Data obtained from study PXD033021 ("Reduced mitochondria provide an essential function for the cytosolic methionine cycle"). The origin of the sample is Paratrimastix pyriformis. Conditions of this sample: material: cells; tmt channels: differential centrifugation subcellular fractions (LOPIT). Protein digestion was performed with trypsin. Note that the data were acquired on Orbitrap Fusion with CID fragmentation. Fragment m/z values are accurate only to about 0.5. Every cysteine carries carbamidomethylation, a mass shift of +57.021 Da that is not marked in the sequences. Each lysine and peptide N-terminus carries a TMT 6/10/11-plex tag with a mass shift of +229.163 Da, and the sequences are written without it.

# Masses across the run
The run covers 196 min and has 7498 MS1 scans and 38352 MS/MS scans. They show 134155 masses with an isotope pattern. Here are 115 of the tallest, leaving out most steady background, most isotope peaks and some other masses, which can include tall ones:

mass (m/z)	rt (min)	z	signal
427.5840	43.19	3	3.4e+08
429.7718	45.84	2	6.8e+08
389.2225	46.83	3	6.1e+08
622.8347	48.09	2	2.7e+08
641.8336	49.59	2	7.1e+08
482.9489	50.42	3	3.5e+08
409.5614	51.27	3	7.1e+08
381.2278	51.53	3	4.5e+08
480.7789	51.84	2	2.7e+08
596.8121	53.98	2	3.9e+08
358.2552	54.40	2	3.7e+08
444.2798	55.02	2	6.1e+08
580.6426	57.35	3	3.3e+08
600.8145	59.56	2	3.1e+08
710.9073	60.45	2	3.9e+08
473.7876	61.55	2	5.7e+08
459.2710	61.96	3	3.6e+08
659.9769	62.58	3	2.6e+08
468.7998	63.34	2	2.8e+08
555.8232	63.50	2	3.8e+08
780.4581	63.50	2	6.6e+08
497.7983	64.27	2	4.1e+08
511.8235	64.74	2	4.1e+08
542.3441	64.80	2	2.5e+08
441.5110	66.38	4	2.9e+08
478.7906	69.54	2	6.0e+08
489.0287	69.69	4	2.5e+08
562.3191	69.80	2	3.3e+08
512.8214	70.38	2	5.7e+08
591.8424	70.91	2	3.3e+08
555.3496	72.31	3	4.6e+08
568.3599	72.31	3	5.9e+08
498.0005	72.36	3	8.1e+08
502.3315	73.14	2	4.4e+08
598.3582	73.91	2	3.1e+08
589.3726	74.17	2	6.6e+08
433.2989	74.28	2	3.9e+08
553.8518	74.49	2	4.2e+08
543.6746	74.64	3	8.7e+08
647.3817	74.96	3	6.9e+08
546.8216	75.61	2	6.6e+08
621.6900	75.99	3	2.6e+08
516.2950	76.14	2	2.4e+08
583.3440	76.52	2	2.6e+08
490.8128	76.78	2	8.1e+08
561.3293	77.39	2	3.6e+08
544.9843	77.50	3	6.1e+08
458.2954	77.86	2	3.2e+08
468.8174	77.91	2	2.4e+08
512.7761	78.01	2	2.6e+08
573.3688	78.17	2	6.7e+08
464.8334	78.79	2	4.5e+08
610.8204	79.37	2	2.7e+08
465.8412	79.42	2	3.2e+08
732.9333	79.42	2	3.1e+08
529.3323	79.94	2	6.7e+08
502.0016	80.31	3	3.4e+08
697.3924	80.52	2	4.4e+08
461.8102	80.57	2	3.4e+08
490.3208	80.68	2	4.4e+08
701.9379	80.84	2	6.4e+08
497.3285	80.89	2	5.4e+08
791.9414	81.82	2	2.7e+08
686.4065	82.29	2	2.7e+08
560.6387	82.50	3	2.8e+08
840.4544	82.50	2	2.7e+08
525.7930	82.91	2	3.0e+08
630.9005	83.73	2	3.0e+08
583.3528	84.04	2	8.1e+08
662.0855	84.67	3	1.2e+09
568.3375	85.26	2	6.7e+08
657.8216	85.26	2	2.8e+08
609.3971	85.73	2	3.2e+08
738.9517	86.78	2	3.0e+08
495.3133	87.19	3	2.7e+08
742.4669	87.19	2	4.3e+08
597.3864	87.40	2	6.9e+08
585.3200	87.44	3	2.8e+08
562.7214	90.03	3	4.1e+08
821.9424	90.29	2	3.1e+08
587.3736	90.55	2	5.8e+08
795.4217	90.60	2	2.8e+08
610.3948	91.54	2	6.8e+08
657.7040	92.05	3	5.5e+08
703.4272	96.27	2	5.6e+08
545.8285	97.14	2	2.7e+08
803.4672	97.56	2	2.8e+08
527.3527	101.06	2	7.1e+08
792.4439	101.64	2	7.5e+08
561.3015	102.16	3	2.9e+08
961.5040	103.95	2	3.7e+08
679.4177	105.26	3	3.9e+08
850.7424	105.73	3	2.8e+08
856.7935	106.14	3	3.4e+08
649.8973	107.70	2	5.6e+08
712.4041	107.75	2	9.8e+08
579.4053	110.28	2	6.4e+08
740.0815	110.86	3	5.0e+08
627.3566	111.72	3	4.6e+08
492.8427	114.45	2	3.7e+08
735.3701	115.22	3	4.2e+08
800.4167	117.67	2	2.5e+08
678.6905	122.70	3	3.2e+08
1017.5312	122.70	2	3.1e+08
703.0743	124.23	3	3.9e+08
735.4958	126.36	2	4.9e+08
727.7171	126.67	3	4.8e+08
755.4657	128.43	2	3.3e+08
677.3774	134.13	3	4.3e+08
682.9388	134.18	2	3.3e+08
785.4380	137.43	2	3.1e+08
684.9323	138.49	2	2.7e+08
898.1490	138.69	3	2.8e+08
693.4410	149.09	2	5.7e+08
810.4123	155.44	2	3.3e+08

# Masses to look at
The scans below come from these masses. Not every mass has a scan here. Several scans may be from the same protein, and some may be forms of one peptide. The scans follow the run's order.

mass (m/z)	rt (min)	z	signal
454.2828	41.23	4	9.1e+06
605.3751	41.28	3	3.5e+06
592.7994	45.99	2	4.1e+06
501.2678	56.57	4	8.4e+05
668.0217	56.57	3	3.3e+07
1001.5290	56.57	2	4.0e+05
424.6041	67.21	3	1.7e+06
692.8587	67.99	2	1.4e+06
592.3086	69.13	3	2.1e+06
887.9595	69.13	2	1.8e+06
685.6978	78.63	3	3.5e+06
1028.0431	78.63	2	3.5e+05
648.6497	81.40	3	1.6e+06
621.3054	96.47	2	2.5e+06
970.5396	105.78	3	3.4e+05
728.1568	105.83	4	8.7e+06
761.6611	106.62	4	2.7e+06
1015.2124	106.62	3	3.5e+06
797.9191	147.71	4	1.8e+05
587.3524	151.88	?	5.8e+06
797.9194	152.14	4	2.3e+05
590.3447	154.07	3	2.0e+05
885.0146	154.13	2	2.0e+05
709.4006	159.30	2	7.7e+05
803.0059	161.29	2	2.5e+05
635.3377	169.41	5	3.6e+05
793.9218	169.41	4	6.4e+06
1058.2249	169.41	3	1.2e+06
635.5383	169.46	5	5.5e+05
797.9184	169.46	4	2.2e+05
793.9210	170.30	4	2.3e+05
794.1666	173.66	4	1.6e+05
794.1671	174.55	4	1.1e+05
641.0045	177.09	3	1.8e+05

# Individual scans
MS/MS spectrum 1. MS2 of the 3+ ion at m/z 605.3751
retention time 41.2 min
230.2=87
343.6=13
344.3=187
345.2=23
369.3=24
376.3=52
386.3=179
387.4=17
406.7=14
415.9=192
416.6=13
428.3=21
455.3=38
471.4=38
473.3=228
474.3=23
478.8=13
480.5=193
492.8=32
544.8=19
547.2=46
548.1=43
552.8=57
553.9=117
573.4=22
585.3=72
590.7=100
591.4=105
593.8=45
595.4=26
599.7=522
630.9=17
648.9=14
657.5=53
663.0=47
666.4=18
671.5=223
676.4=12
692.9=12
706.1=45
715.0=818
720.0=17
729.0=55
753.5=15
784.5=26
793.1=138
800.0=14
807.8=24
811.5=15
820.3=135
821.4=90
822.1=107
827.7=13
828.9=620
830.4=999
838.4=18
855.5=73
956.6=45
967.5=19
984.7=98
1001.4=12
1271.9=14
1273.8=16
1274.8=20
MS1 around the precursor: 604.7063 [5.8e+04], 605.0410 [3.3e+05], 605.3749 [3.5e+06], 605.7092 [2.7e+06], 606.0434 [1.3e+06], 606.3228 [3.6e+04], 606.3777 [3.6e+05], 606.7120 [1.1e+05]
Peaks accounted for: y1 +K (376.3), y2 +P (473.3), y3 +K (830.4), y3 2+ (415.9), y6 2+ +TEE (595.4), y9 2+ +PAA (715.0), b1 +R (386.3), b6 (855.5), b6 2+ (428.3), b7 +E (984.7), b7 2+ (492.8), b8 2+ +K (671.5), y8-H2O 2+ (657.5), y9-H2O 2+ (706.1), y4 2+ or b9 3+ (480.5), precursor-H2O 3+ (599.7), b1 M+1 (387.4), y2 M+1 (474.3)
Best candidate: RPAATEEKPK
Match probability: 99%
Source protein: Centromere/microtubule-binding protein cbf5 (PAPYR_3224, A0ABQ8UN45)

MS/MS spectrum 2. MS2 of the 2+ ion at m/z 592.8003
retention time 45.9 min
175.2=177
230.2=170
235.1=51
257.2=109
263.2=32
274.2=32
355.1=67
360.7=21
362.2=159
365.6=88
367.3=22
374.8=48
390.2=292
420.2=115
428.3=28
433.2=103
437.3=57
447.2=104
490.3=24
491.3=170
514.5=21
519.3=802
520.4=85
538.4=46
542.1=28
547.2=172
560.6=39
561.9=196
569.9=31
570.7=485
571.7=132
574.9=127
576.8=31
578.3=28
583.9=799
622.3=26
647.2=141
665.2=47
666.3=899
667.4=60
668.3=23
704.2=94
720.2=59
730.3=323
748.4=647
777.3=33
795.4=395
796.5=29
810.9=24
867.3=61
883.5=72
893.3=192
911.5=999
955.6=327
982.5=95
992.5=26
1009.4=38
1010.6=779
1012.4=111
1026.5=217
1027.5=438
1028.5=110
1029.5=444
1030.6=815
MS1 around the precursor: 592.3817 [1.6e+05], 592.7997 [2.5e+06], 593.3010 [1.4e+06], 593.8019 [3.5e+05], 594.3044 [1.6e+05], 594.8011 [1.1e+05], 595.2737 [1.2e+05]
Peaks accounted for: y1 +R (175.2), y2 +V (274.2), y3 +Y (437.3), y4 +T (538.4), y6 +AG (666.3), y7 +E (795.4), b1 +C (390.2), b2 +E (519.3), b4 +AG (647.2), b5 +T (748.4), b6 +Y (911.5), b7 +V (1010.6), y2-NH3 (257.2), y3-NH3 (420.2), y5-NH3 (578.3), y7-H2O (777.3), b5-H2O (730.3), b6-H2O (893.3), b7-H2O (992.5), a1 (362.2), a2 (491.3), a6 (883.5), a7 (982.5), precursor-H2O 2+ (583.9), b2 M+1 (520.4), y6 M+1 (667.4), y7 M+1 (796.5)
Best candidate: CEAGTYVR
Match probability: 99%
Source protein: Centromere/microtubule-binding protein cbf5 (PAPYR_3224, A0ABQ8UN45)

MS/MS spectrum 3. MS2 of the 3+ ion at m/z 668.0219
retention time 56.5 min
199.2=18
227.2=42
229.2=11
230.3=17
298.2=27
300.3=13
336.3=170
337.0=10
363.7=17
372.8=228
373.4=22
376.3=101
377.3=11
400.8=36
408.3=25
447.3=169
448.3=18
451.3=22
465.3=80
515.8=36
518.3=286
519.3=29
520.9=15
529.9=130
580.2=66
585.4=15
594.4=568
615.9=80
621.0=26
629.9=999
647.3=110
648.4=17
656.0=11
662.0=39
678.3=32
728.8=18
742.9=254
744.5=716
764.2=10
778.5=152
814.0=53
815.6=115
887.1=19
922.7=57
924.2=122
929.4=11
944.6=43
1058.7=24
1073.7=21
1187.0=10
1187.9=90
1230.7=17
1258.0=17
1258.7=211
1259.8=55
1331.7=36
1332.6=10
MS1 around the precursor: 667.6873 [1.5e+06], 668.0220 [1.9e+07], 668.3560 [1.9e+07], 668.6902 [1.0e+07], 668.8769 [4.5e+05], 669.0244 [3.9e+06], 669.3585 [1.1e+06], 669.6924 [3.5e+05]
Peaks accounted for: y1 +K (376.3), y2 +A (447.3), y3 +A (518.3), y4 +E (647.3), y5 +P (744.5), y5 2+ (372.8), y6 +A (815.6), y6 2+ (408.3), y7 +E (944.6), y8 +E (1073.7), y10 +EE (1331.7), b4 2+ (336.3), b5 2+ +E (400.8), b6 2+ +E (465.3), b7 +E (1058.7), b7 2+ (529.9), b8 2+ +E (594.4), b9 +A (1258.7), b9 2+ (629.9), b10 2+ +P (678.3), b11 2+ +E (742.9), b12 2+ +A (778.5), b13 2+ +A (814.0), b9-H2O 2+ (621.0), y1 M+1 (377.3), y2 M+1 (448.3), y3 M+1 (519.3), y4 M+1 (648.4), b9 M+1 (1259.8), y10 M+1 (1332.6)
Best candidate: ARVDEEEEAPEAAK
Match probability: 99%
Source protein: Centromere/microtubule-binding protein cbf5 (PAPYR_3224, A0ABQ8UN45)

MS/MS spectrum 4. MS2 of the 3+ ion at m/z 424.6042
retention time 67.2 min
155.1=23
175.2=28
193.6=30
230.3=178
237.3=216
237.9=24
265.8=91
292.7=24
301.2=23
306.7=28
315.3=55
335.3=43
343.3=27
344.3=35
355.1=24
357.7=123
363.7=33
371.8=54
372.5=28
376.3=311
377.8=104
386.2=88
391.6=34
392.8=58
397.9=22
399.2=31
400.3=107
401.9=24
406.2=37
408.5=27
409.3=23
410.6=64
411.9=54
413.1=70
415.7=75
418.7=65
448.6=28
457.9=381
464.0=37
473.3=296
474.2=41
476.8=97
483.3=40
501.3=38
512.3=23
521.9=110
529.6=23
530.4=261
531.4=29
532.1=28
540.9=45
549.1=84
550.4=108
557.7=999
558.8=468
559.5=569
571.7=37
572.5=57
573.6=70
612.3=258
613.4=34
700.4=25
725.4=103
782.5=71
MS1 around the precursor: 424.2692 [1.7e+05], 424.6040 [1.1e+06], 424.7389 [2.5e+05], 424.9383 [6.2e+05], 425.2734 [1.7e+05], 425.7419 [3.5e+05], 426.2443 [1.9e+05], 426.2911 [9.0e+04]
Peaks accounted for: y1 +K (376.3), y2 +P (473.3), y2 2+ (237.3), y3 +G (530.4), y3 2+ (265.8), y5 +GL (700.4), b1 +R (386.2), b2 +W (572.5), b5 2+ +GLG (400.3), b3-NH3 (612.3), y2 M+1 (474.2), y3 M+1 (531.4), b3-NH3 M+1 (613.4)
Best candidate: RWGLGPK
Match probability: 99%
Source protein: Centromere/microtubule-binding protein cbf5 (PAPYR_3224, A0ABQ8UN45)

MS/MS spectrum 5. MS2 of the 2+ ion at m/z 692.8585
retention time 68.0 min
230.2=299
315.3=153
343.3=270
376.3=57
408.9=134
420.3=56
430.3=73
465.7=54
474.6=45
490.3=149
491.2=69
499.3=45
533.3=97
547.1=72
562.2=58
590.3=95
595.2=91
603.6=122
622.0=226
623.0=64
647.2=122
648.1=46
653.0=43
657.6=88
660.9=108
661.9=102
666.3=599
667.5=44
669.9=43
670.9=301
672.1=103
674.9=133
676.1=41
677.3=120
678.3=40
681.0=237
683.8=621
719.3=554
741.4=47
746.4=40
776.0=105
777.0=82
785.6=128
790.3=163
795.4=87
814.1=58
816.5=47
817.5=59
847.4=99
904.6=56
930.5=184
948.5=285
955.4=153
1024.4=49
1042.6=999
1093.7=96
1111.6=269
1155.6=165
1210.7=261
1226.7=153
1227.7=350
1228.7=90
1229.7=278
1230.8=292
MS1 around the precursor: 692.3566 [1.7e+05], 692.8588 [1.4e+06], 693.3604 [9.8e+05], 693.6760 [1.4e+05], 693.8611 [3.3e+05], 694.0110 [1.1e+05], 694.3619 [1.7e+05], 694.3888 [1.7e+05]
Relative to scan 2, this peptide measures about 200.12 Da heavier. The peaks in common include scan 2's y6 and y7. Shifted by that mass: scan 2's b1 to 590.3 (b3 here), b2 to 719.3 (b4 here), b4 to 847.4 (b6 here), b5 to 948.5 (b7 here), b6 to 1111.6 (b8 here).
Peaks accounted for: y5 (595.2), y6 +A (666.3), y7 +E (795.4), y8 +C (955.4), y9 +S (1042.6), b1 +I (343.3), b2 +S (430.3), b3 +C (590.3), b4 +E (719.3), b5 +A (790.3), b6 +G (847.4), b7 +T (948.5), b8 +Y (1111.6), b9 +V (1210.7), y3-NH3 (420.3), y9-H2O (1024.4), b7-H2O (930.5), b8-H2O (1093.7), a1 (315.3), a3 (562.2), precursor-H2O 2+ (683.8)
Best candidate: ISCEAGTYVR
Match probability: 99%
Source protein: Centromere/microtubule-binding protein cbf5 (PAPYR_3224, A0ABQ8UN45)

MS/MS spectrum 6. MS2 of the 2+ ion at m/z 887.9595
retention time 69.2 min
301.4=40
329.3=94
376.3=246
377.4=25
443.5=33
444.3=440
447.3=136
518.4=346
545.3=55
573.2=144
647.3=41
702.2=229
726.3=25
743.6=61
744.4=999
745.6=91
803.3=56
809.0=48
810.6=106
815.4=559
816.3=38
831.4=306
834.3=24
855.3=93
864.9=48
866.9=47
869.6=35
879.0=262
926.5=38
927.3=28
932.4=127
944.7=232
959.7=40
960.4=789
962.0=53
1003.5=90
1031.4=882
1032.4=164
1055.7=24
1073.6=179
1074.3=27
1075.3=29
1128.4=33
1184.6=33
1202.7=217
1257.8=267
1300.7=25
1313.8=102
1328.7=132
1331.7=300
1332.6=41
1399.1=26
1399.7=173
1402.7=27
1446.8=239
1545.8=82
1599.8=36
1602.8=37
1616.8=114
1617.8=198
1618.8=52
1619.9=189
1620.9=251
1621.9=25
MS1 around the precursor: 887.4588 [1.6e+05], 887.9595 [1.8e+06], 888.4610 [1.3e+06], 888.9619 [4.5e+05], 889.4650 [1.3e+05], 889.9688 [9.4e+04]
Compared with scan 3, the neutral mass is about 227.14 Da lighter. Recurring here: scan 3's y2, y3, y4, y5, y6, y7, y8 and y10. Shifted by that mass: scan 3's b7 to 831.4 (b5 here), b9 to 1031.4 (b7 here).
Peaks accounted for: y1 +K (376.3), y2 +A (447.3), y3 +A (518.4), y4 +E (647.3), y5 +P (744.4), y6 +A (815.4), y7 +E (944.7), y8 +E (1073.6), y9 +E (1202.7), y10 +E (1331.7), y11 +D (1446.8), b1 +V (329.3), b2 +D (444.3), b3 +E (573.2), b4 +E (702.2), b5 +E (831.4), b6 +E (960.4), b7 +A (1031.4), b8 +P (1128.4), b9 +E (1257.8), b10 +A (1328.7), b11 +A (1399.7), y5-H2O (726.3), y7-H2O (926.5), y8-H2O (1055.7), y9-H2O (1184.6), y10-H2O (1313.8), a1 (301.4), a3 (545.3), a5 (803.3), a6 (932.4), a7 (1003.5), a10 (1300.7), precursor-H2O 2+ (879.0), y1 M+1 (377.4), y5 M+1 (745.6), y6 M+1 (816.3), b7 M+1 (1032.4), y10 M+1 (1332.6)
Best candidate: VDEEEEAPEAAK
Match probability: 99%
Source protein: Centromere/microtubule-binding protein cbf5 (PAPYR_3224, A0ABQ8UN45)

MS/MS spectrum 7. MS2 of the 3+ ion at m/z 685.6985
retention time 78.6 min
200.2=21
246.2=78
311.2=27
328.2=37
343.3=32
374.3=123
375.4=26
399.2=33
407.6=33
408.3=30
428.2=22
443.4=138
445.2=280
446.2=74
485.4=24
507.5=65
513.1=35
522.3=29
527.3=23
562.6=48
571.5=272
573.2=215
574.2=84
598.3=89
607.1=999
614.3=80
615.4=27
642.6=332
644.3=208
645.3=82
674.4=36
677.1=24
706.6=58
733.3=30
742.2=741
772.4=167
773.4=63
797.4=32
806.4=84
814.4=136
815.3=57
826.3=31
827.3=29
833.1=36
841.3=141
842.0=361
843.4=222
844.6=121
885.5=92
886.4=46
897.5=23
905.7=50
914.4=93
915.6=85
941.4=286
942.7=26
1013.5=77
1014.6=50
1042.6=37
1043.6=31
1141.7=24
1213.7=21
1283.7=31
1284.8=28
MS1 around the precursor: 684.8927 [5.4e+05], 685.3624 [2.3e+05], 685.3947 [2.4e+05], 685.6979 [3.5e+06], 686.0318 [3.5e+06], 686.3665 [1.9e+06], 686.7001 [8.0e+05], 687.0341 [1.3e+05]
Peaks accounted for: y2 +AR (246.2), y3 +Q (374.3), y4 +A (445.2), y5 +Q (573.2), y6 +A (644.3), y7 +Q (772.4), y8 +A (843.4), y9 +A (914.4), y10 +Q (1042.6), b1 +L (343.3), b3 +AA (485.4), b4 +E (614.3), b6 +AE (814.4), b7 +A (885.5), b7 2+ (443.4), b8 +Q (1013.5), b9 +Q (1141.7), b9 2+ (571.5), b10 2+ +A (607.1), b11 +A (1283.7), b11 2+ (642.6), b13 2+ +QA (742.2), b14 2+ +Q (806.4), b15 2+ +A (841.3), b17 2+ +QA (941.4), y4-NH3 (428.2), y8-NH3 (826.3), y3 M+1 (375.4), y4 M+1 (446.2), y5 M+1 (574.2), b4 M+1 (615.4), y6 M+1 (645.3), y7 M+1 (773.4), b6 M+1 (815.3), y8 M+1 (844.6), b7 M+1 (886.4), b8 M+1 (1014.6), y10 M+1 (1043.6), b11 M+1 (1284.8)
Best candidate: LAAEAEAQQAAQAQAQAR
Match probability: 99%
Source protein: Uncharacterized protein (PAPYR_7266, A0ABQ8UIT2)

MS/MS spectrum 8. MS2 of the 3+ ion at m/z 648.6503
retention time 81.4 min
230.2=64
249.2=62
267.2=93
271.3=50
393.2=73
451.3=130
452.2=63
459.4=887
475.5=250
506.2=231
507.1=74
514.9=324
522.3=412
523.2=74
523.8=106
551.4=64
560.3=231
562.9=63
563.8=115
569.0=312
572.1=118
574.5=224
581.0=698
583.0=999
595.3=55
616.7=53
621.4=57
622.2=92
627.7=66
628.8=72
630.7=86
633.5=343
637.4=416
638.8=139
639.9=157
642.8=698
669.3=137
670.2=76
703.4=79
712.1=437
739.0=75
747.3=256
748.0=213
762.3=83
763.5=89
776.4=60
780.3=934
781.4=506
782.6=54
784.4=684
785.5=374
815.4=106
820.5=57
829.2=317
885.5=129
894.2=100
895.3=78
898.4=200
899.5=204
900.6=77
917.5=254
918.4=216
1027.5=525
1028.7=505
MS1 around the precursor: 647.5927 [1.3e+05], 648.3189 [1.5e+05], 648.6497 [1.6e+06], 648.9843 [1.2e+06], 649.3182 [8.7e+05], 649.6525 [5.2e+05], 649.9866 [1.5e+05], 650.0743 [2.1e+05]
Peaks accounted for: y3 +YLR (451.3), y4 +A (522.3), y6 +EE (780.3), y7 +H (917.5), y7 2+ (459.4), y8 2+ +E (523.8), y9 2+ +N (581.0), y12 2+ +LYD (776.4), b1 +Y (393.2), b2 +L (506.2), b3 +Y (669.3), b4 +D (784.4), b5 +N (898.4), b6 +E (1027.5), b7 2+ +H (583.0), b9 2+ +EE (712.1), b10 2+ +A (747.3), b11 2+ +Y (829.2), b12 2+ +L (885.5), precursor-H2O 3+ (642.8), b2 M+1 (507.1), y4 M+1 (523.2), b3 M+1 (670.2), y6 M+1 (781.4), b4 M+1 (785.5)
Best candidate: YLYDNEHEEAYLR
Match probability: 99%
Source protein: Centromere/microtubule-binding protein cbf5 (PAPYR_3224, A0ABQ8UN45)

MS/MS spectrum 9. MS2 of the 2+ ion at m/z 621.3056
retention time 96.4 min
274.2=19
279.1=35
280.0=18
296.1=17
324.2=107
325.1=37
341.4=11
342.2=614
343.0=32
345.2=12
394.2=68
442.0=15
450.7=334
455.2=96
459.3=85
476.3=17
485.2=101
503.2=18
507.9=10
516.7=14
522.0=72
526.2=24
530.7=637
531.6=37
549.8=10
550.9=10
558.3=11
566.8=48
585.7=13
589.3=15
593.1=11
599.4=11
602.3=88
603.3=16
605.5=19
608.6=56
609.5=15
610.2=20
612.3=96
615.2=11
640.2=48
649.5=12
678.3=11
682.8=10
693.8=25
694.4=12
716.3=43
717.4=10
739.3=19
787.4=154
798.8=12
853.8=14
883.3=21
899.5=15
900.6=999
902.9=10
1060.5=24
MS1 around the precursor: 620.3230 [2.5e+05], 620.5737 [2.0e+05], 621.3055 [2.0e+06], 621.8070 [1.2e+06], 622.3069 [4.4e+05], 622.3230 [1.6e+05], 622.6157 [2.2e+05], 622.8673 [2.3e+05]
Peaks accounted for: y2 +CY (342.2), y3 +I (455.2), y4 +A (526.2), y5 +N (640.2), b4 (602.3), b5 +N (716.3), b6 +A (787.4), b7 +I (900.6), b8 +C (1060.5), y2-H2O (324.2), b3-H2O (485.2), b7-NH3 (883.3), precursor-H2O 2+ (612.3), b4 M+1 (603.3), b5 M+1 (717.4)
Best candidate: DSAVNAICY
Match probability: 99%
Source protein: Centromere/microtubule-binding protein cbf5 (PAPYR_3224, A0ABQ8UN45)

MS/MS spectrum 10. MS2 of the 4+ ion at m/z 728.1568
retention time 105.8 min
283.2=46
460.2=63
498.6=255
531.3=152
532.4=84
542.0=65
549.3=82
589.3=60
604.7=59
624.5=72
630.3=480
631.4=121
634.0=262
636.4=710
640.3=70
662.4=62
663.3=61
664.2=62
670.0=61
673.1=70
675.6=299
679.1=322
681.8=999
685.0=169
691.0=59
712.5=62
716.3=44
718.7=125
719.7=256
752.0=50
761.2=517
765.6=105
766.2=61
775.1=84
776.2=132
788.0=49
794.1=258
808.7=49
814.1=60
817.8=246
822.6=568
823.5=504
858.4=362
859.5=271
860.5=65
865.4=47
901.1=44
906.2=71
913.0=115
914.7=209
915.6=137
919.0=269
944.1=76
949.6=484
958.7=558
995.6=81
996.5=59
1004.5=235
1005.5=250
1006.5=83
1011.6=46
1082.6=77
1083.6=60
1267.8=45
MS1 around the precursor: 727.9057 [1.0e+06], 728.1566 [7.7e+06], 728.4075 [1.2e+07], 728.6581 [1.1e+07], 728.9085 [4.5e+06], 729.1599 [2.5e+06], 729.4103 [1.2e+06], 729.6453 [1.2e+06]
Peaks accounted for: y3 +WVR (460.2), y4 +A (531.3), y5 +V (630.3), y7 +EV (858.4), y8 +H (995.6), y9 +S (1082.6), y11 2+ +PS (634.0), y12 2+ +N (691.0), y14 2+ +PA (775.1), y15 3+ +K (636.4), b3 +YGV (549.3), b4 +I (662.4), b7 +NLD (1004.5), b10 2+ +KPA (765.6), b11 2+ +N (822.6), b13 2+ +PS (914.7), b15 3+ +SH (685.0), b17 3+ +EV (761.2), b18 3+ +V (794.1), b8 2+ or y12-H2O 2+ (681.8), y5 M+1 (631.4), y8 M+1 (996.5), y9 M+1 (1083.6)
Best candidate: YGVINLDKPANPSSHEVVAWVR
Match probability: 99%
Source protein: Centromere/microtubule-binding protein cbf5 (PAPYR_3224, A0ABQ8UN45)

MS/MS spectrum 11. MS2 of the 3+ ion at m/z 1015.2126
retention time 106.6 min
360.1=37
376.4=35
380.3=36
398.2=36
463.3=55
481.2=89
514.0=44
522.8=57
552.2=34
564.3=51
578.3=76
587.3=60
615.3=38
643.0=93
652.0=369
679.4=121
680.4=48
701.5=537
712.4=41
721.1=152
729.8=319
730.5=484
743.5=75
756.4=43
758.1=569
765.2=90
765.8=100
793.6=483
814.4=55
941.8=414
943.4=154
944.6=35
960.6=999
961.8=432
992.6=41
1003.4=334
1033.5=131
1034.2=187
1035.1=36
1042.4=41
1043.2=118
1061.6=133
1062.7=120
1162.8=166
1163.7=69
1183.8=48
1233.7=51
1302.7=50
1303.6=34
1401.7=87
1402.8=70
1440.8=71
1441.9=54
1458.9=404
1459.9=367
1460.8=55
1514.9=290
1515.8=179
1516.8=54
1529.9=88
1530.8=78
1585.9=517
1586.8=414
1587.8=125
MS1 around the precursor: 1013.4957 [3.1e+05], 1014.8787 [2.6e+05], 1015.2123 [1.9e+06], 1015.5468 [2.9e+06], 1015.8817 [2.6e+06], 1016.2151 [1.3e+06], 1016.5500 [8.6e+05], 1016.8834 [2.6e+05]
Peaks accounted for: y1 +K (376.4), y2 +S (463.3), y3 +T (564.3), y4 +D (679.4), y7 +PAI (960.6), y8 +T (1061.6), y9 +T (1162.8), y10 +A (1233.7), y12 +PQ (1458.9), y12 2+ (729.8), y13 +A (1529.9), y13 2+ (765.8), b4 (615.3), b5 +Q (743.5), b6 +A (814.4), b10 (1302.7), b10 2+ (652.0), b11 +V (1401.7), b11 2+ (701.5), b12 +I (1514.9), b12 2+ (758.1), b13 +A (1585.9), b13 2+ (793.6), b16 2+ +PQA (941.8), y12-H2O (1440.8), y12-H2O 2+ (721.1), y13-H2O 2+ (756.4), b2-H2O (398.2), b18-H2O 2+ (1033.5), y4 M+1 (680.4), y9 M+1 (1163.7), b10 M+1 (1303.6), b11 M+1 (1402.8), y12-H2O M+1 (1441.9), y12 M+1 (1459.9), b12 M+1 (1515.8), y13 M+1 (1530.8), b13 M+1 (1586.8)
Best candidate: SVAQQAETEEVIAPQATTPAIDTSK
Match probability: 99%
Source protein: Centromere/microtubule-binding protein cbf5 (PAPYR_3224, A0ABQ8UN45)

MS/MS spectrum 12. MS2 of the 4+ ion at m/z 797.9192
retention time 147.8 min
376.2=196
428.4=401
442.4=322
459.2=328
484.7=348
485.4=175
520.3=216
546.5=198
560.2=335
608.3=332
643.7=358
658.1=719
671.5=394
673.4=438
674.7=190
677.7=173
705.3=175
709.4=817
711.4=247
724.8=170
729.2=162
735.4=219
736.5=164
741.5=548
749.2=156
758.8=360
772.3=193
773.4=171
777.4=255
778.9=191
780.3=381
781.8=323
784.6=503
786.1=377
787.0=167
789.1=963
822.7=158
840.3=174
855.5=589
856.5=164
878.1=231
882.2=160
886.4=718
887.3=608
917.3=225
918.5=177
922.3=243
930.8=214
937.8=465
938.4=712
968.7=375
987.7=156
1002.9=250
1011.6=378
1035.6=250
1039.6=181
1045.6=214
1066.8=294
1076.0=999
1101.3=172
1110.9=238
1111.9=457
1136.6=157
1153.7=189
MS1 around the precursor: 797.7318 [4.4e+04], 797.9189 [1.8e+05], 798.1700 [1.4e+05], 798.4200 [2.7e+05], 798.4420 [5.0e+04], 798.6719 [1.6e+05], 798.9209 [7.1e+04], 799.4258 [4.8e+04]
Peaks accounted for: y1 +K (376.2), y3 +VA (546.5), y15 2+ (938.4), y16 2+ +M[+15.9949] (1011.6), y18 2+ +AQ (1110.9), y18 3+ (741.5), y21 3+ +LAI (840.3), b5 (671.5), b6 +L (784.6), b7 +A (855.5), b8 +I (968.7), b9 +A (1039.6), b15 2+ (886.4), b17 2+ +MA (987.7), a3 (459.2), b7 M+1 (856.5)
Best candidate: GEAIALAIAQM[+15.9949]TEQVMATCDHGVVAK
Match probability: 99%
Source protein: Centromere/microtubule-binding protein cbf5 (PAPYR_3224, A0ABQ8UN45)

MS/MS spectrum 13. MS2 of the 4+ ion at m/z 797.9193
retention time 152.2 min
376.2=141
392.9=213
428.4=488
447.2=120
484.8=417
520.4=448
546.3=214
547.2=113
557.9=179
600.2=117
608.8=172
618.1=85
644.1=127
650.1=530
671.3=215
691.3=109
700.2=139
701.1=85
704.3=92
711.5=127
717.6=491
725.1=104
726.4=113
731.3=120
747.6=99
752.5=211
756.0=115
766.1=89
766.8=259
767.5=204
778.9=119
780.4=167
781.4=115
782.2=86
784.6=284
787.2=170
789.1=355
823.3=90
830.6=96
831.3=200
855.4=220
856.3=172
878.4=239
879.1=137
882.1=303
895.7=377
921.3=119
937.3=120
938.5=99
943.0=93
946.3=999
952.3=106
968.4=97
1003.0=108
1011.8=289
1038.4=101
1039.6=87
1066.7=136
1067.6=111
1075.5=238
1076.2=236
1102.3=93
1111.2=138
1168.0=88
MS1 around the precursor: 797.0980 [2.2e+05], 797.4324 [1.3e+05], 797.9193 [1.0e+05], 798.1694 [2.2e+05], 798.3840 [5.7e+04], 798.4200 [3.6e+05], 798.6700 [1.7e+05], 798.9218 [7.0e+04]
Same precursor as scan 12, but 4 min later. A modification may sit on another residue here, which would move the fragments between the two sites. The peaks in common include that scan's b5, b6, b7, y1, y3 and y18 2+.
Peaks accounted for: y1 +K (376.2), y2 +A (447.2), y3 +V (546.3), y8 2+ (557.9), y14 2+ (895.7), y15 2+ +T (946.3), y17 2+ +QM (1075.5), y18 2+ +A (1111.2), b4 (600.2), b5 +A (671.3), b6 +L (784.6), b7 +A (855.4), b7 2+ (428.4), b8 2+ +I (484.8), b9 2+ +A (520.4), b11 2+ +QM (650.1), b15 2+ (878.4), y17 3+ or y11 2+ (717.6), b8 or y25 3+ (968.4)
Best candidate: GEAIALAIAQMTEQVM[+15.9949]ATCDHGVVAK
Match probability: 99%
Source protein: Centromere/microtubule-binding protein cbf5 (PAPYR_3224, A0ABQ8UN45)

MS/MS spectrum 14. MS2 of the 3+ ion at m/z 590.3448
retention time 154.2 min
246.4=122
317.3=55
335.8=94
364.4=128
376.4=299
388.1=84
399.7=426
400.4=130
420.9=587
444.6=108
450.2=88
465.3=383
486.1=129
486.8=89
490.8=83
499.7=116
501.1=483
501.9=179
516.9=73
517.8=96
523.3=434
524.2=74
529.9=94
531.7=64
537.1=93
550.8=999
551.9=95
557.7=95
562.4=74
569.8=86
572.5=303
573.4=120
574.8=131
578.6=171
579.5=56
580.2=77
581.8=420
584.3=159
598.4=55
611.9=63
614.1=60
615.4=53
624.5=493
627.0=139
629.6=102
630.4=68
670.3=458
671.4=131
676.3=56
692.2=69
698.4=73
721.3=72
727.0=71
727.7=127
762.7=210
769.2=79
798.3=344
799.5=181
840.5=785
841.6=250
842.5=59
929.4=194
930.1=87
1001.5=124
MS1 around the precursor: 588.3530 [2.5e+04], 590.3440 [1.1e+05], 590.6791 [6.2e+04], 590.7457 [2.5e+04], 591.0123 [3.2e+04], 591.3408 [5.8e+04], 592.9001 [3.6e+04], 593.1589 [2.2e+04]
Peaks accounted for: y3 +AAR (317.3), y4 +A (388.1), y8 (840.5), y8 2+ (420.9), y9 2+ +M (486.1), y11 2+ +LA (578.6), b4 (614.1), b6 +LA (798.3), b7 +M (929.4), b7 2+ (465.3), b10 2+ +PLI (627.0), b12 2+ +EA (727.0), b13 2+ +A (762.7), precursor-H2O 3+ (584.3), b6 M+1 (799.5), y8 M+1 (841.6)
Best candidate: VDAVLAMPLIEAAAR
Match probability: 99%
Source protein: Conserved oligomeric Golgi complex subunit 1 (COG1) (PAPYR_441, A0ABQ8V0K5)

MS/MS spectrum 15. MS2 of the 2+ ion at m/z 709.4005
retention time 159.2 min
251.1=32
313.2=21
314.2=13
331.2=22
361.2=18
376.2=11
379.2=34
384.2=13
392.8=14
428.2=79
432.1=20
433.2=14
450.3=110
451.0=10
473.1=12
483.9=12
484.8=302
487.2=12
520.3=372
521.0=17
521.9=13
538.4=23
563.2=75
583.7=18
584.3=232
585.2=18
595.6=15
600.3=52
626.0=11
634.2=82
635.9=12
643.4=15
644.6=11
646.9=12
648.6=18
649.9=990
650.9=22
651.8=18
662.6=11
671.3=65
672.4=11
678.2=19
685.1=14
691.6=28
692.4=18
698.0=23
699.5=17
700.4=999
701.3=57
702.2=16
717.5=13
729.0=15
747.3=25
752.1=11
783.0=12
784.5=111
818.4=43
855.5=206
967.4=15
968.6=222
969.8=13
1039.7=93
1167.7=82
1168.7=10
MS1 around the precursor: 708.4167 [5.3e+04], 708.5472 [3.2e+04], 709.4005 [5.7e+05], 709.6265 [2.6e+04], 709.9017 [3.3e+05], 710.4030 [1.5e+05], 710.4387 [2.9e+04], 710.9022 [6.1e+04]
Compared with scan 12, this peptide measures about 1770.86 Da lighter. The peaks in common include scan 12's b5, b6, b7, b8 and b9.
Peaks accounted for: y2 +MT (251.1), y3 +Q (379.2), y4 +A (450.3), y5 +I (563.2), y6 +A (634.2), y7 +L (747.3), y8 +A (818.4), b4 (600.3), b5 +A (671.3), b6 +L (784.5), b7 +A (855.5), b8 +I (968.6), b9 +A (1039.7), b10 +Q (1167.7), precursor-H2O 2+ (700.4), b5 M+1 (672.4), b8 M+1 (969.8), b10 M+1 (1168.7)
Best candidate: GEAIALAIAQMT
Match probability: 99%
Source protein: Centromere/microtubule-binding protein cbf5 (PAPYR_3224, A0ABQ8UN45)

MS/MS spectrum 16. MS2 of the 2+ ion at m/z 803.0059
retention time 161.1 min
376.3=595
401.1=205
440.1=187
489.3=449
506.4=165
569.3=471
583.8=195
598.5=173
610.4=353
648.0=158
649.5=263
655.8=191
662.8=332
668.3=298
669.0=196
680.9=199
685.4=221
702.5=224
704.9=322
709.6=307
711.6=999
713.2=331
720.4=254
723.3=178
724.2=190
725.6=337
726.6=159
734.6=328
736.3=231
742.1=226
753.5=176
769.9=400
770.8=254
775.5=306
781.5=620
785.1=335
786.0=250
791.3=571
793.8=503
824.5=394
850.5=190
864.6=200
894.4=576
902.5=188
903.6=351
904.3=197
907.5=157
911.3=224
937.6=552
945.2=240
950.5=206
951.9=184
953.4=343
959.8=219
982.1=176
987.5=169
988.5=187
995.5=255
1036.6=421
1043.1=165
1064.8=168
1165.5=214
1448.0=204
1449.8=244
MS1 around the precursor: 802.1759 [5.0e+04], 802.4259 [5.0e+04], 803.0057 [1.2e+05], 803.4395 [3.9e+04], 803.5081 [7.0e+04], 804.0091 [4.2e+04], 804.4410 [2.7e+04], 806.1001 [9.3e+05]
Peaks accounted for: y1 +K (376.3), y3 +SF (610.4), y5 +LT (824.5), y6 +L (937.6), y7 +V (1036.6), y8 +E (1165.5), b2 +PL (440.1), b3 +E (569.3), b4 +V (668.3), b5 +L (781.5), b7 +LT (995.5), precursor-H2O 2+ (793.8)
Best candidate: PLEVLLTSFK
Match probability: 99%
Source protein: Centromere/microtubule-binding protein cbf5 (PAPYR_3224, A0ABQ8UN45)

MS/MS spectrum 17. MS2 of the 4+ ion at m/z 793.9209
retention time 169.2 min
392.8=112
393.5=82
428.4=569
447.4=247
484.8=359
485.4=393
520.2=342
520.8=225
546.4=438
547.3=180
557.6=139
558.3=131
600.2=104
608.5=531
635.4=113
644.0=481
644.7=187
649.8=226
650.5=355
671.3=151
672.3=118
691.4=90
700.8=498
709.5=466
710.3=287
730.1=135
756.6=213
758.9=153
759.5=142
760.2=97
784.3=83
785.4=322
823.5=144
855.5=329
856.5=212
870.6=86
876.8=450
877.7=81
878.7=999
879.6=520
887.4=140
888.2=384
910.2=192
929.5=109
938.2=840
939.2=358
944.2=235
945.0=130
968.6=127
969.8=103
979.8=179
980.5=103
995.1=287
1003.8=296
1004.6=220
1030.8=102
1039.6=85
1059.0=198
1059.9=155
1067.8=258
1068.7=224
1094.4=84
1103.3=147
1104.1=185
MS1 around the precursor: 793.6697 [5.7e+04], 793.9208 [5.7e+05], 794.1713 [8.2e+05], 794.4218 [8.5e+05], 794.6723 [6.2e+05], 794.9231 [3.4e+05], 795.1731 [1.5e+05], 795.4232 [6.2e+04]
Relative to scan 12, this peptide measures about 15.99 Da lighter. Recurring here: that scan's b5, b6, b7, b8, b9, y3 and y15 2+. Shifted by that mass, divided by the ion's charge: that scan's b15 2+ to 878.7, b17 2+ to 979.8, y16 2+ to 1003.8, y18 2+ to 1103.3.
Peaks accounted for: y2 +AK (447.4), y3 +V (546.4), y9 2+ (608.5), y10 2+ +A (644.0), y11 2+ +M (709.5), y14 2+ +EQV (887.4), y15 2+ +T (938.2), y16 2+ +M (1003.8), y17 2+ +Q (1067.8), y18 2+ +A (1103.3), b4 (600.2), b5 +A (671.3), b6 +L (784.3), b7 +A (855.5), b8 +I (968.6), b9 +A (1039.6), b15 2+ (878.7), b16 2+ +M (944.2), b17 2+ +A (979.8), y3 M+1 (547.3), b7 M+1 (856.5)
Best candidate: GEAIALAIAQMTEQVMATCDHGVVAK
Match probability: 99%
Source protein: Centromere/microtubule-binding protein cbf5 (PAPYR_3224, A0ABQ8UN45)

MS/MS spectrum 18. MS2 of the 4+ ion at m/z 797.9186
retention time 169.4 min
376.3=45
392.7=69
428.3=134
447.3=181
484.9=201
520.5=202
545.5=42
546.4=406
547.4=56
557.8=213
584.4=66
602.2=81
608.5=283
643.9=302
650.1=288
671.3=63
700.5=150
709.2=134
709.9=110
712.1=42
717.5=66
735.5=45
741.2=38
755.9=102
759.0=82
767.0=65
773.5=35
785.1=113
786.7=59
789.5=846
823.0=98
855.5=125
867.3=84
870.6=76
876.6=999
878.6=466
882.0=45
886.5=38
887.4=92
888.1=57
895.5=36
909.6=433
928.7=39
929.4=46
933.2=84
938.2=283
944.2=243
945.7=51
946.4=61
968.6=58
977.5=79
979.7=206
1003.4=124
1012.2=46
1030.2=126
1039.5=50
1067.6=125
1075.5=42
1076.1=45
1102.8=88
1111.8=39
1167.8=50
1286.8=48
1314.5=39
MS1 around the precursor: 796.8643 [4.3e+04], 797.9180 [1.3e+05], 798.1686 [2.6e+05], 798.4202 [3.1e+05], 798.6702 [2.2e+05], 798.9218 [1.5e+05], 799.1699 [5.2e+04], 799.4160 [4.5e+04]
Same precursor as scan 12, but 22 min later. Recurring here: scan 12's b5, b7, b8, b9, b15 2+, y1, y3 and y15 2+.
Peaks accounted for: y1 +K (376.3), y2 +A (447.3), y3 +V (546.4), y8 2+ (557.8), y9 2+ +T (608.5), y10 2+ +A (643.9), y12 2+ +VM (759.0), y13 2+ +Q (823.0), y14 2+ +E (887.4), y15 2+ +T (938.2), y17 2+ +QM[+15.9949] (1075.5), b5 (671.3), b7 +LA (855.5), b7 2+ (428.3), b8 +I (968.6), b8 2+ (484.9), b9 +A (1039.5), b9 2+ (520.5), b15 2+ (886.5), y14-H2O 2+ (878.6), y3 M+1 (547.4)
Best candidate: GEAIALAIAQM[+15.9949]TEQVMATCDHGVVAK
Match probability: 55%
Could also be: GEAIALAIAQMTEQVM[+15.9949]ATCDHGVVAK, probability 40%
Source protein: Centromere/microtubule-binding protein cbf5 (PAPYR_3224, A0ABQ8UN45)

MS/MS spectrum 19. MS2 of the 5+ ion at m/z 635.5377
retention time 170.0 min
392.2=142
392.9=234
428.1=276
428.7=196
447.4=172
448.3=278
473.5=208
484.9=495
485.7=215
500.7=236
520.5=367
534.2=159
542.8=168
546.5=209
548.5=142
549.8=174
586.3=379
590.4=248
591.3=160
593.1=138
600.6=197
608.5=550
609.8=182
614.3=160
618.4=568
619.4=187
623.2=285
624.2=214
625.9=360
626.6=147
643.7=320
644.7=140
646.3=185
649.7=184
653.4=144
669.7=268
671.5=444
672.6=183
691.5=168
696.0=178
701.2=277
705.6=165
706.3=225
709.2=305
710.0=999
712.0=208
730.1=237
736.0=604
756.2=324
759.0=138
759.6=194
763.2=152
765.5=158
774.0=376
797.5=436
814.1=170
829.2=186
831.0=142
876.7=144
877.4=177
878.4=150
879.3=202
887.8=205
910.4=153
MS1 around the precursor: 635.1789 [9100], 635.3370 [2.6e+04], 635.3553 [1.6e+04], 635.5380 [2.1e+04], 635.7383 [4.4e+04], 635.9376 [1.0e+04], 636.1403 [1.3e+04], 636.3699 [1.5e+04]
Peaks accounted for: y2 +AK (447.4), y3 +V (546.5), y9 2+ (608.5), y15 3+ (625.9), y18 3+ +AQM (736.0), b5 (671.5), b14 2+ (829.2), b13-H2O 2+ (756.2), b5 M+1 (672.6)
Best candidate: GEAIALAIAQMTEQVMATCDHGVVAK as its M+1 isotope
Match probability: 98%
Source protein: Centromere/microtubule-binding protein cbf5 (PAPYR_3224, A0ABQ8UN45)

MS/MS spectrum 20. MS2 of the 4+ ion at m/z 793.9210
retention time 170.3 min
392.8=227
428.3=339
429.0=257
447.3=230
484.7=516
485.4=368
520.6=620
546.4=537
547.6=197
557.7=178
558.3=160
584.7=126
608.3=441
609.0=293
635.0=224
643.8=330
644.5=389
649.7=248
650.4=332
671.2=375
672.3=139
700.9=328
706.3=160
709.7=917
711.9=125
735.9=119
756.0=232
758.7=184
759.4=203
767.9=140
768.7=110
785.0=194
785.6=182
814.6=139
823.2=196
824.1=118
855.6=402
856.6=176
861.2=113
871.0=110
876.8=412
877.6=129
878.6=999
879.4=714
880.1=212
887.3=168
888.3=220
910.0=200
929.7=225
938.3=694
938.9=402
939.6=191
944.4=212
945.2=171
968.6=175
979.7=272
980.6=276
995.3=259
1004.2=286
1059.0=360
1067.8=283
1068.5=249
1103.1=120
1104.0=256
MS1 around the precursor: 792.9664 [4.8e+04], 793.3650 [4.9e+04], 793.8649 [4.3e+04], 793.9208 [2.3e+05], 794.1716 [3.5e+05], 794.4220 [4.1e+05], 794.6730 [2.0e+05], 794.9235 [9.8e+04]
Same precursor as scan 17. Shared peaks include that scan's y2, y3, y9 2+, y11 2+, y14 2+, y15 2+, y17 2+ and y18 2+.
Peaks accounted for: y2 +AK (447.3), y3 +V (546.4), y9 2+ (608.3), y11 2+ +MA (709.7), y13 2+ +QV (823.2), y14 2+ +E (887.3), y15 2+ +T (938.3), y17 2+ +QM (1067.8), y18 2+ +A (1103.1), y18 3+ (735.9), b5 (671.2), b7 +LA (855.6), b8 +I (968.6), b15 2+ (878.6), b17 2+ +MA (979.7), y3 M+1 (547.6), b5 M+1 (672.3), b7 M+1 (856.6)
Best candidate: GEAIALAIAQMTEQVMATCDHGVVAK
Match probability: 99%
Source protein: Centromere/microtubule-binding protein cbf5 (PAPYR_3224, A0ABQ8UN45)

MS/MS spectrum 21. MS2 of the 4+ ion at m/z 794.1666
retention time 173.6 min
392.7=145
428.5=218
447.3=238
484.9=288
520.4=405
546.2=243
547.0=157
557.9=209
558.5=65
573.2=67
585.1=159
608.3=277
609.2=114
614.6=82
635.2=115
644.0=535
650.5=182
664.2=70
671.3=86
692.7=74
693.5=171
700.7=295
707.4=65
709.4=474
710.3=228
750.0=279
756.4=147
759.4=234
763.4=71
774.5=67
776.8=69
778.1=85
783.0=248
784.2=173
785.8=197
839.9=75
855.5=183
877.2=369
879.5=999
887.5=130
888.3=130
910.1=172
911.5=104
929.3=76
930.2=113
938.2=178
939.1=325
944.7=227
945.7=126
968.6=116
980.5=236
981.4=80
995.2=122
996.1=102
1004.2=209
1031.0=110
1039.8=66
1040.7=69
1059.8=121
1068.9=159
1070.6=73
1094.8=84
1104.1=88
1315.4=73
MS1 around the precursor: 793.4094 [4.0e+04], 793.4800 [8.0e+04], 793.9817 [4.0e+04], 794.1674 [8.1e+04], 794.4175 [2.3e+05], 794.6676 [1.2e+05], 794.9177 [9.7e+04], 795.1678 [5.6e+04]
Compared with scan 20, the neutral mass is about 0.98 Da heavier. Recurring here: scan 20's b7, b8, y2, y3, y9 2+, y11 2+, y14 2+ and y15 2+.
Peaks accounted for: y2 +AK (447.3), y3 +V (546.2), y8 2+ (557.9), y9 2+ +T (608.3), y10 2+ +A (644.0), y11 2+ +M (709.4), y14 2+ +EQV (887.5), y15 2+ +T (938.2), b5 (671.3), b7 +LA (855.5), b8 +I (968.6), b9 +A (1039.8), b9 2+ (520.4), b15 2+ (879.5), b16 2+ +M (944.7), b13-H2O 2+ or a6 (756.4)
Best candidate: GEAIALAIAQ[+0.9840]MTEQVMATCDHGVVAK
Match probability: 85%
Could also be: GEAIALAIAQMTEQ[+0.9840]VMATCDHGVVAK, probability 5%
Source protein: Centromere/microtubule-binding protein cbf5 (PAPYR_3224, A0ABQ8UN45)

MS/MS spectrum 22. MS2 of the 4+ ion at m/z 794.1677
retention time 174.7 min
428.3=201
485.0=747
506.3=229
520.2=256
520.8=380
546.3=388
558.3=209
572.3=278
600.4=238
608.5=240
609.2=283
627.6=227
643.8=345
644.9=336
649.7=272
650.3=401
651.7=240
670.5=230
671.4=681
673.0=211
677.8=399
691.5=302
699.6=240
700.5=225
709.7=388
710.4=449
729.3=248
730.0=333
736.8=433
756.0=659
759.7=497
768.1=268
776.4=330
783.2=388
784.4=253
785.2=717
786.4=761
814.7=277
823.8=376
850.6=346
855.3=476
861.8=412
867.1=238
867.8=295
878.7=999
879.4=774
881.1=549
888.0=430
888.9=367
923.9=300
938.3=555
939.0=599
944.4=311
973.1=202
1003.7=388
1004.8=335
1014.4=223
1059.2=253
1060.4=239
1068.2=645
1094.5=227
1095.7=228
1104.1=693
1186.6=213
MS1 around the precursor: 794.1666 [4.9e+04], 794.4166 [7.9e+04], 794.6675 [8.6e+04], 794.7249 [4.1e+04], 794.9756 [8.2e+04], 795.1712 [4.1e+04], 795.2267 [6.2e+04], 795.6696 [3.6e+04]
Same precursor as scan 21. A modification may sit on another residue here, which would move the fragments between the two sites. The peaks in common include scan 21's b5, b7, b16 2+, y3, y9 2+ and y15 2+.
Peaks accounted for: y3 +VAK (546.3), y9 2+ (608.5), y13 2+ (823.8), y14 2+ +E (888.0), y15 2+ +T (938.3), y17 2+ +QM (1068.2), b4 (600.4), b5 +A (671.4), b7 +LA (855.3), b16 2+ (944.4), y17-H2O 2+ (1059.2), y20-H2O 2+ (1186.6), a4 (572.3)
Best candidate: GEAIALAIAQMTEQ[+0.9840]VMATCDHGVVAK
Match probability: 75%
Could also be: another sequence or form, probability 25%
Source protein: Centromere/microtubule-binding protein cbf5 (PAPYR_3224, A0ABQ8UN45), if the peptide is right

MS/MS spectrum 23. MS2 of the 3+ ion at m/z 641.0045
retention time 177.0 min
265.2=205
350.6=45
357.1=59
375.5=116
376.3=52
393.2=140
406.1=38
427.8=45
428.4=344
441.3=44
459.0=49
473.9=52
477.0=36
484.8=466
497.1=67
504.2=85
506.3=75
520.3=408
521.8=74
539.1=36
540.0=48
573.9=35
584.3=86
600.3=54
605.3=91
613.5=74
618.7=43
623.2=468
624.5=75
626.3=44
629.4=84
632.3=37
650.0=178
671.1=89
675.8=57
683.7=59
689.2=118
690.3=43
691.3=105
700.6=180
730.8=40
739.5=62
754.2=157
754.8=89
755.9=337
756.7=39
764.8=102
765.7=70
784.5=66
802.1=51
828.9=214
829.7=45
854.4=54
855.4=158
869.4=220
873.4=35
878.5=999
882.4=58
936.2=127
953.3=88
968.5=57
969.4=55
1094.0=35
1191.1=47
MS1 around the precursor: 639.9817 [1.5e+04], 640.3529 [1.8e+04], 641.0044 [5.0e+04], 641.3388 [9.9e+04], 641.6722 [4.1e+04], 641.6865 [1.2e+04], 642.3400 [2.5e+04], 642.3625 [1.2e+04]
Against scan 12, this peptide measures about 1267.66 Da lighter. The peaks in common include scan 12's b5, b6, b7 and b8.
Peaks accounted for: y2 +VM[+15.9949] (265.2), y3 +Q (393.2), y5 +TE (623.2), y6 +M (754.2), y7 +Q (882.4), y8 +A (953.3), b4 (600.3), b5 +A (671.1), b6 +L (784.5), b7 +A (855.4), b7 2+ (428.4), b8 +I (968.5), b8 2+ (484.8), b9 2+ +A (520.3), b10 2+ +Q (584.3), b11 2+ +M (650.0), b12 2+ +T (700.6), b13 2+ +E (764.8), b14 2+ +Q (828.9), b15 2+ +V (878.5), y4-H2O (504.2), y5-H2O (605.3), b12-H2O 2+ (691.3), b13-H2O 2+ (755.9), b15-H2O 2+ (869.4)
Best candidate: GEAIALAIAQMTEQVM[+15.9949]
Match probability: 99%
Source protein: Centromere/microtubule-binding protein cbf5 (PAPYR_3224, A0ABQ8UN45)

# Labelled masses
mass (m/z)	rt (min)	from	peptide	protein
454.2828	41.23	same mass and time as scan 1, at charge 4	RPAATEEKPK	Centromere/microtubule-binding protein cbf5 (A0ABQ8UN45)
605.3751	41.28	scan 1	RPAATEEKPK	Centromere/microtubule-binding protein cbf5 (A0ABQ8UN45)
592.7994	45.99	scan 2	CEAGTYVR	Centromere/microtubule-binding protein cbf5 (A0ABQ8UN45)
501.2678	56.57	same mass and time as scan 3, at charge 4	ARVDEEEEAPEAAK	Centromere/microtubule-binding protein cbf5 (A0ABQ8UN45)
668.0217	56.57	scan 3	ARVDEEEEAPEAAK	Centromere/microtubule-binding protein cbf5 (A0ABQ8UN45)
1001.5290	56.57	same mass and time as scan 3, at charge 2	ARVDEEEEAPEAAK	Centromere/microtubule-binding protein cbf5 (A0ABQ8UN45)
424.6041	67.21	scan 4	RWGLGPK	Centromere/microtubule-binding protein cbf5 (A0ABQ8UN45)
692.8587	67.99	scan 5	ISCEAGTYVR	Centromere/microtubule-binding protein cbf5 (A0ABQ8UN45)
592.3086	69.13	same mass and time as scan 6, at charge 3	VDEEEEAPEAAK	Centromere/microtubule-binding protein cbf5 (A0ABQ8UN45)
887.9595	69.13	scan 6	VDEEEEAPEAAK	Centromere/microtubule-binding protein cbf5 (A0ABQ8UN45)
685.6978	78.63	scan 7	LAAEAEAQQAAQAQAQAR	Uncharacterized protein (A0ABQ8UIT2)
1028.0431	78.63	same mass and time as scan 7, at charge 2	LAAEAEAQQAAQAQAQAR	Uncharacterized protein (A0ABQ8UIT2)
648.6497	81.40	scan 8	YLYDNEHEEAYLR	Centromere/microtubule-binding protein cbf5 (A0ABQ8UN45)
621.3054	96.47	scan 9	DSAVNAICY	Centromere/microtubule-binding protein cbf5 (A0ABQ8UN45)
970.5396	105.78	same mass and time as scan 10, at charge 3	YGVINLDKPANPSSHEVVAWVR	Centromere/microtubule-binding protein cbf5 (A0ABQ8UN45)
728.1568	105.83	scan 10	YGVINLDKPANPSSHEVVAWVR	Centromere/microtubule-binding protein cbf5 (A0ABQ8UN45)
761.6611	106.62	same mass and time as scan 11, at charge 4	SVAQQAETEEVIAPQATTPAIDTSK	Centromere/microtubule-binding protein cbf5 (A0ABQ8UN45)
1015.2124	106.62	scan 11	SVAQQAETEEVIAPQATTPAIDTSK	Centromere/microtubule-binding protein cbf5 (A0ABQ8UN45)
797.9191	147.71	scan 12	GEAIALAIAQM[+15.9949]TEQVMATCDHGVVAK	Centromere/microtubule-binding protein cbf5 (A0ABQ8UN45)
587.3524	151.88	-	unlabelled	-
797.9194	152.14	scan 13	GEAIALAIAQMTEQVM[+15.9949]ATCDHGVVAK	Centromere/microtubule-binding protein cbf5 (A0ABQ8UN45)
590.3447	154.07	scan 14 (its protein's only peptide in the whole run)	VDAVLAMPLIEAAAR	Conserved oligomeric Golgi complex subunit 1 (COG1) (A0ABQ8V0K5) (rests on one peptide)
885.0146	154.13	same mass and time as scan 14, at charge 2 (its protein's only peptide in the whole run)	VDAVLAMPLIEAAAR	Conserved oligomeric Golgi complex subunit 1 (COG1) (A0ABQ8V0K5) (rests on one peptide)
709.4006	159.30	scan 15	GEAIALAIAQMT	Centromere/microtubule-binding protein cbf5 (A0ABQ8UN45)
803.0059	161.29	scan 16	PLEVLLTSFK	Centromere/microtubule-binding protein cbf5 (A0ABQ8UN45)
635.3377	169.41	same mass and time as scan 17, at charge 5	GEAIALAIAQMTEQVMATCDHGVVAK	Centromere/microtubule-binding protein cbf5 (A0ABQ8UN45)
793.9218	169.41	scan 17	GEAIALAIAQMTEQVMATCDHGVVAK	Centromere/microtubule-binding protein cbf5 (A0ABQ8UN45)
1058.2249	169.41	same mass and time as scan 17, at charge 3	GEAIALAIAQMTEQVMATCDHGVVAK	Centromere/microtubule-binding protein cbf5 (A0ABQ8UN45)
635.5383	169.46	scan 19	GEAIALAIAQMTEQVMATCDHGVVAK as its M+1 isotope	Centromere/microtubule-binding protein cbf5 (A0ABQ8UN45)
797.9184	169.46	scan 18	GEAIALAIAQM[+15.9949]TEQVMATCDHGVVAK (site uncertain)	Centromere/microtubule-binding protein cbf5 (A0ABQ8UN45)
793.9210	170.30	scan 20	GEAIALAIAQMTEQVMATCDHGVVAK	Centromere/microtubule-binding protein cbf5 (A0ABQ8UN45)
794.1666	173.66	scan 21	GEAIALAIAQ[+0.9840]MTEQVMATCDHGVVAK (site uncertain)	Centromere/microtubule-binding protein cbf5 (A0ABQ8UN45)
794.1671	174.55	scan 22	GEAIALAIAQMTEQ[+0.9840]VMATCDHGVVAK (uncertain)	Centromere/microtubule-binding protein cbf5 (A0ABQ8UN45), if the peptide is right
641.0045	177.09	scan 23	GEAIALAIAQMTEQVM[+15.9949]	Centromere/microtubule-binding protein cbf5 (A0ABQ8UN45)

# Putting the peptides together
- Scans 1, 2, 3, 4, 5, 6, 8, 9, 10, 11, 12, 13, 15, 16, 17, 18, 19, 20, 21 and 23: 14 peptides of Centromere/microtubule-binding protein cbf5 (PAPYR_3224, A0ABQ8UN45). These scans cover residues 5-29, 67-88, 196-205, 249-261, 266-275, 281-289, 318-343, 357-363, 419-428 and 432-445 of its 849 residues. Scan 22 may belong here too.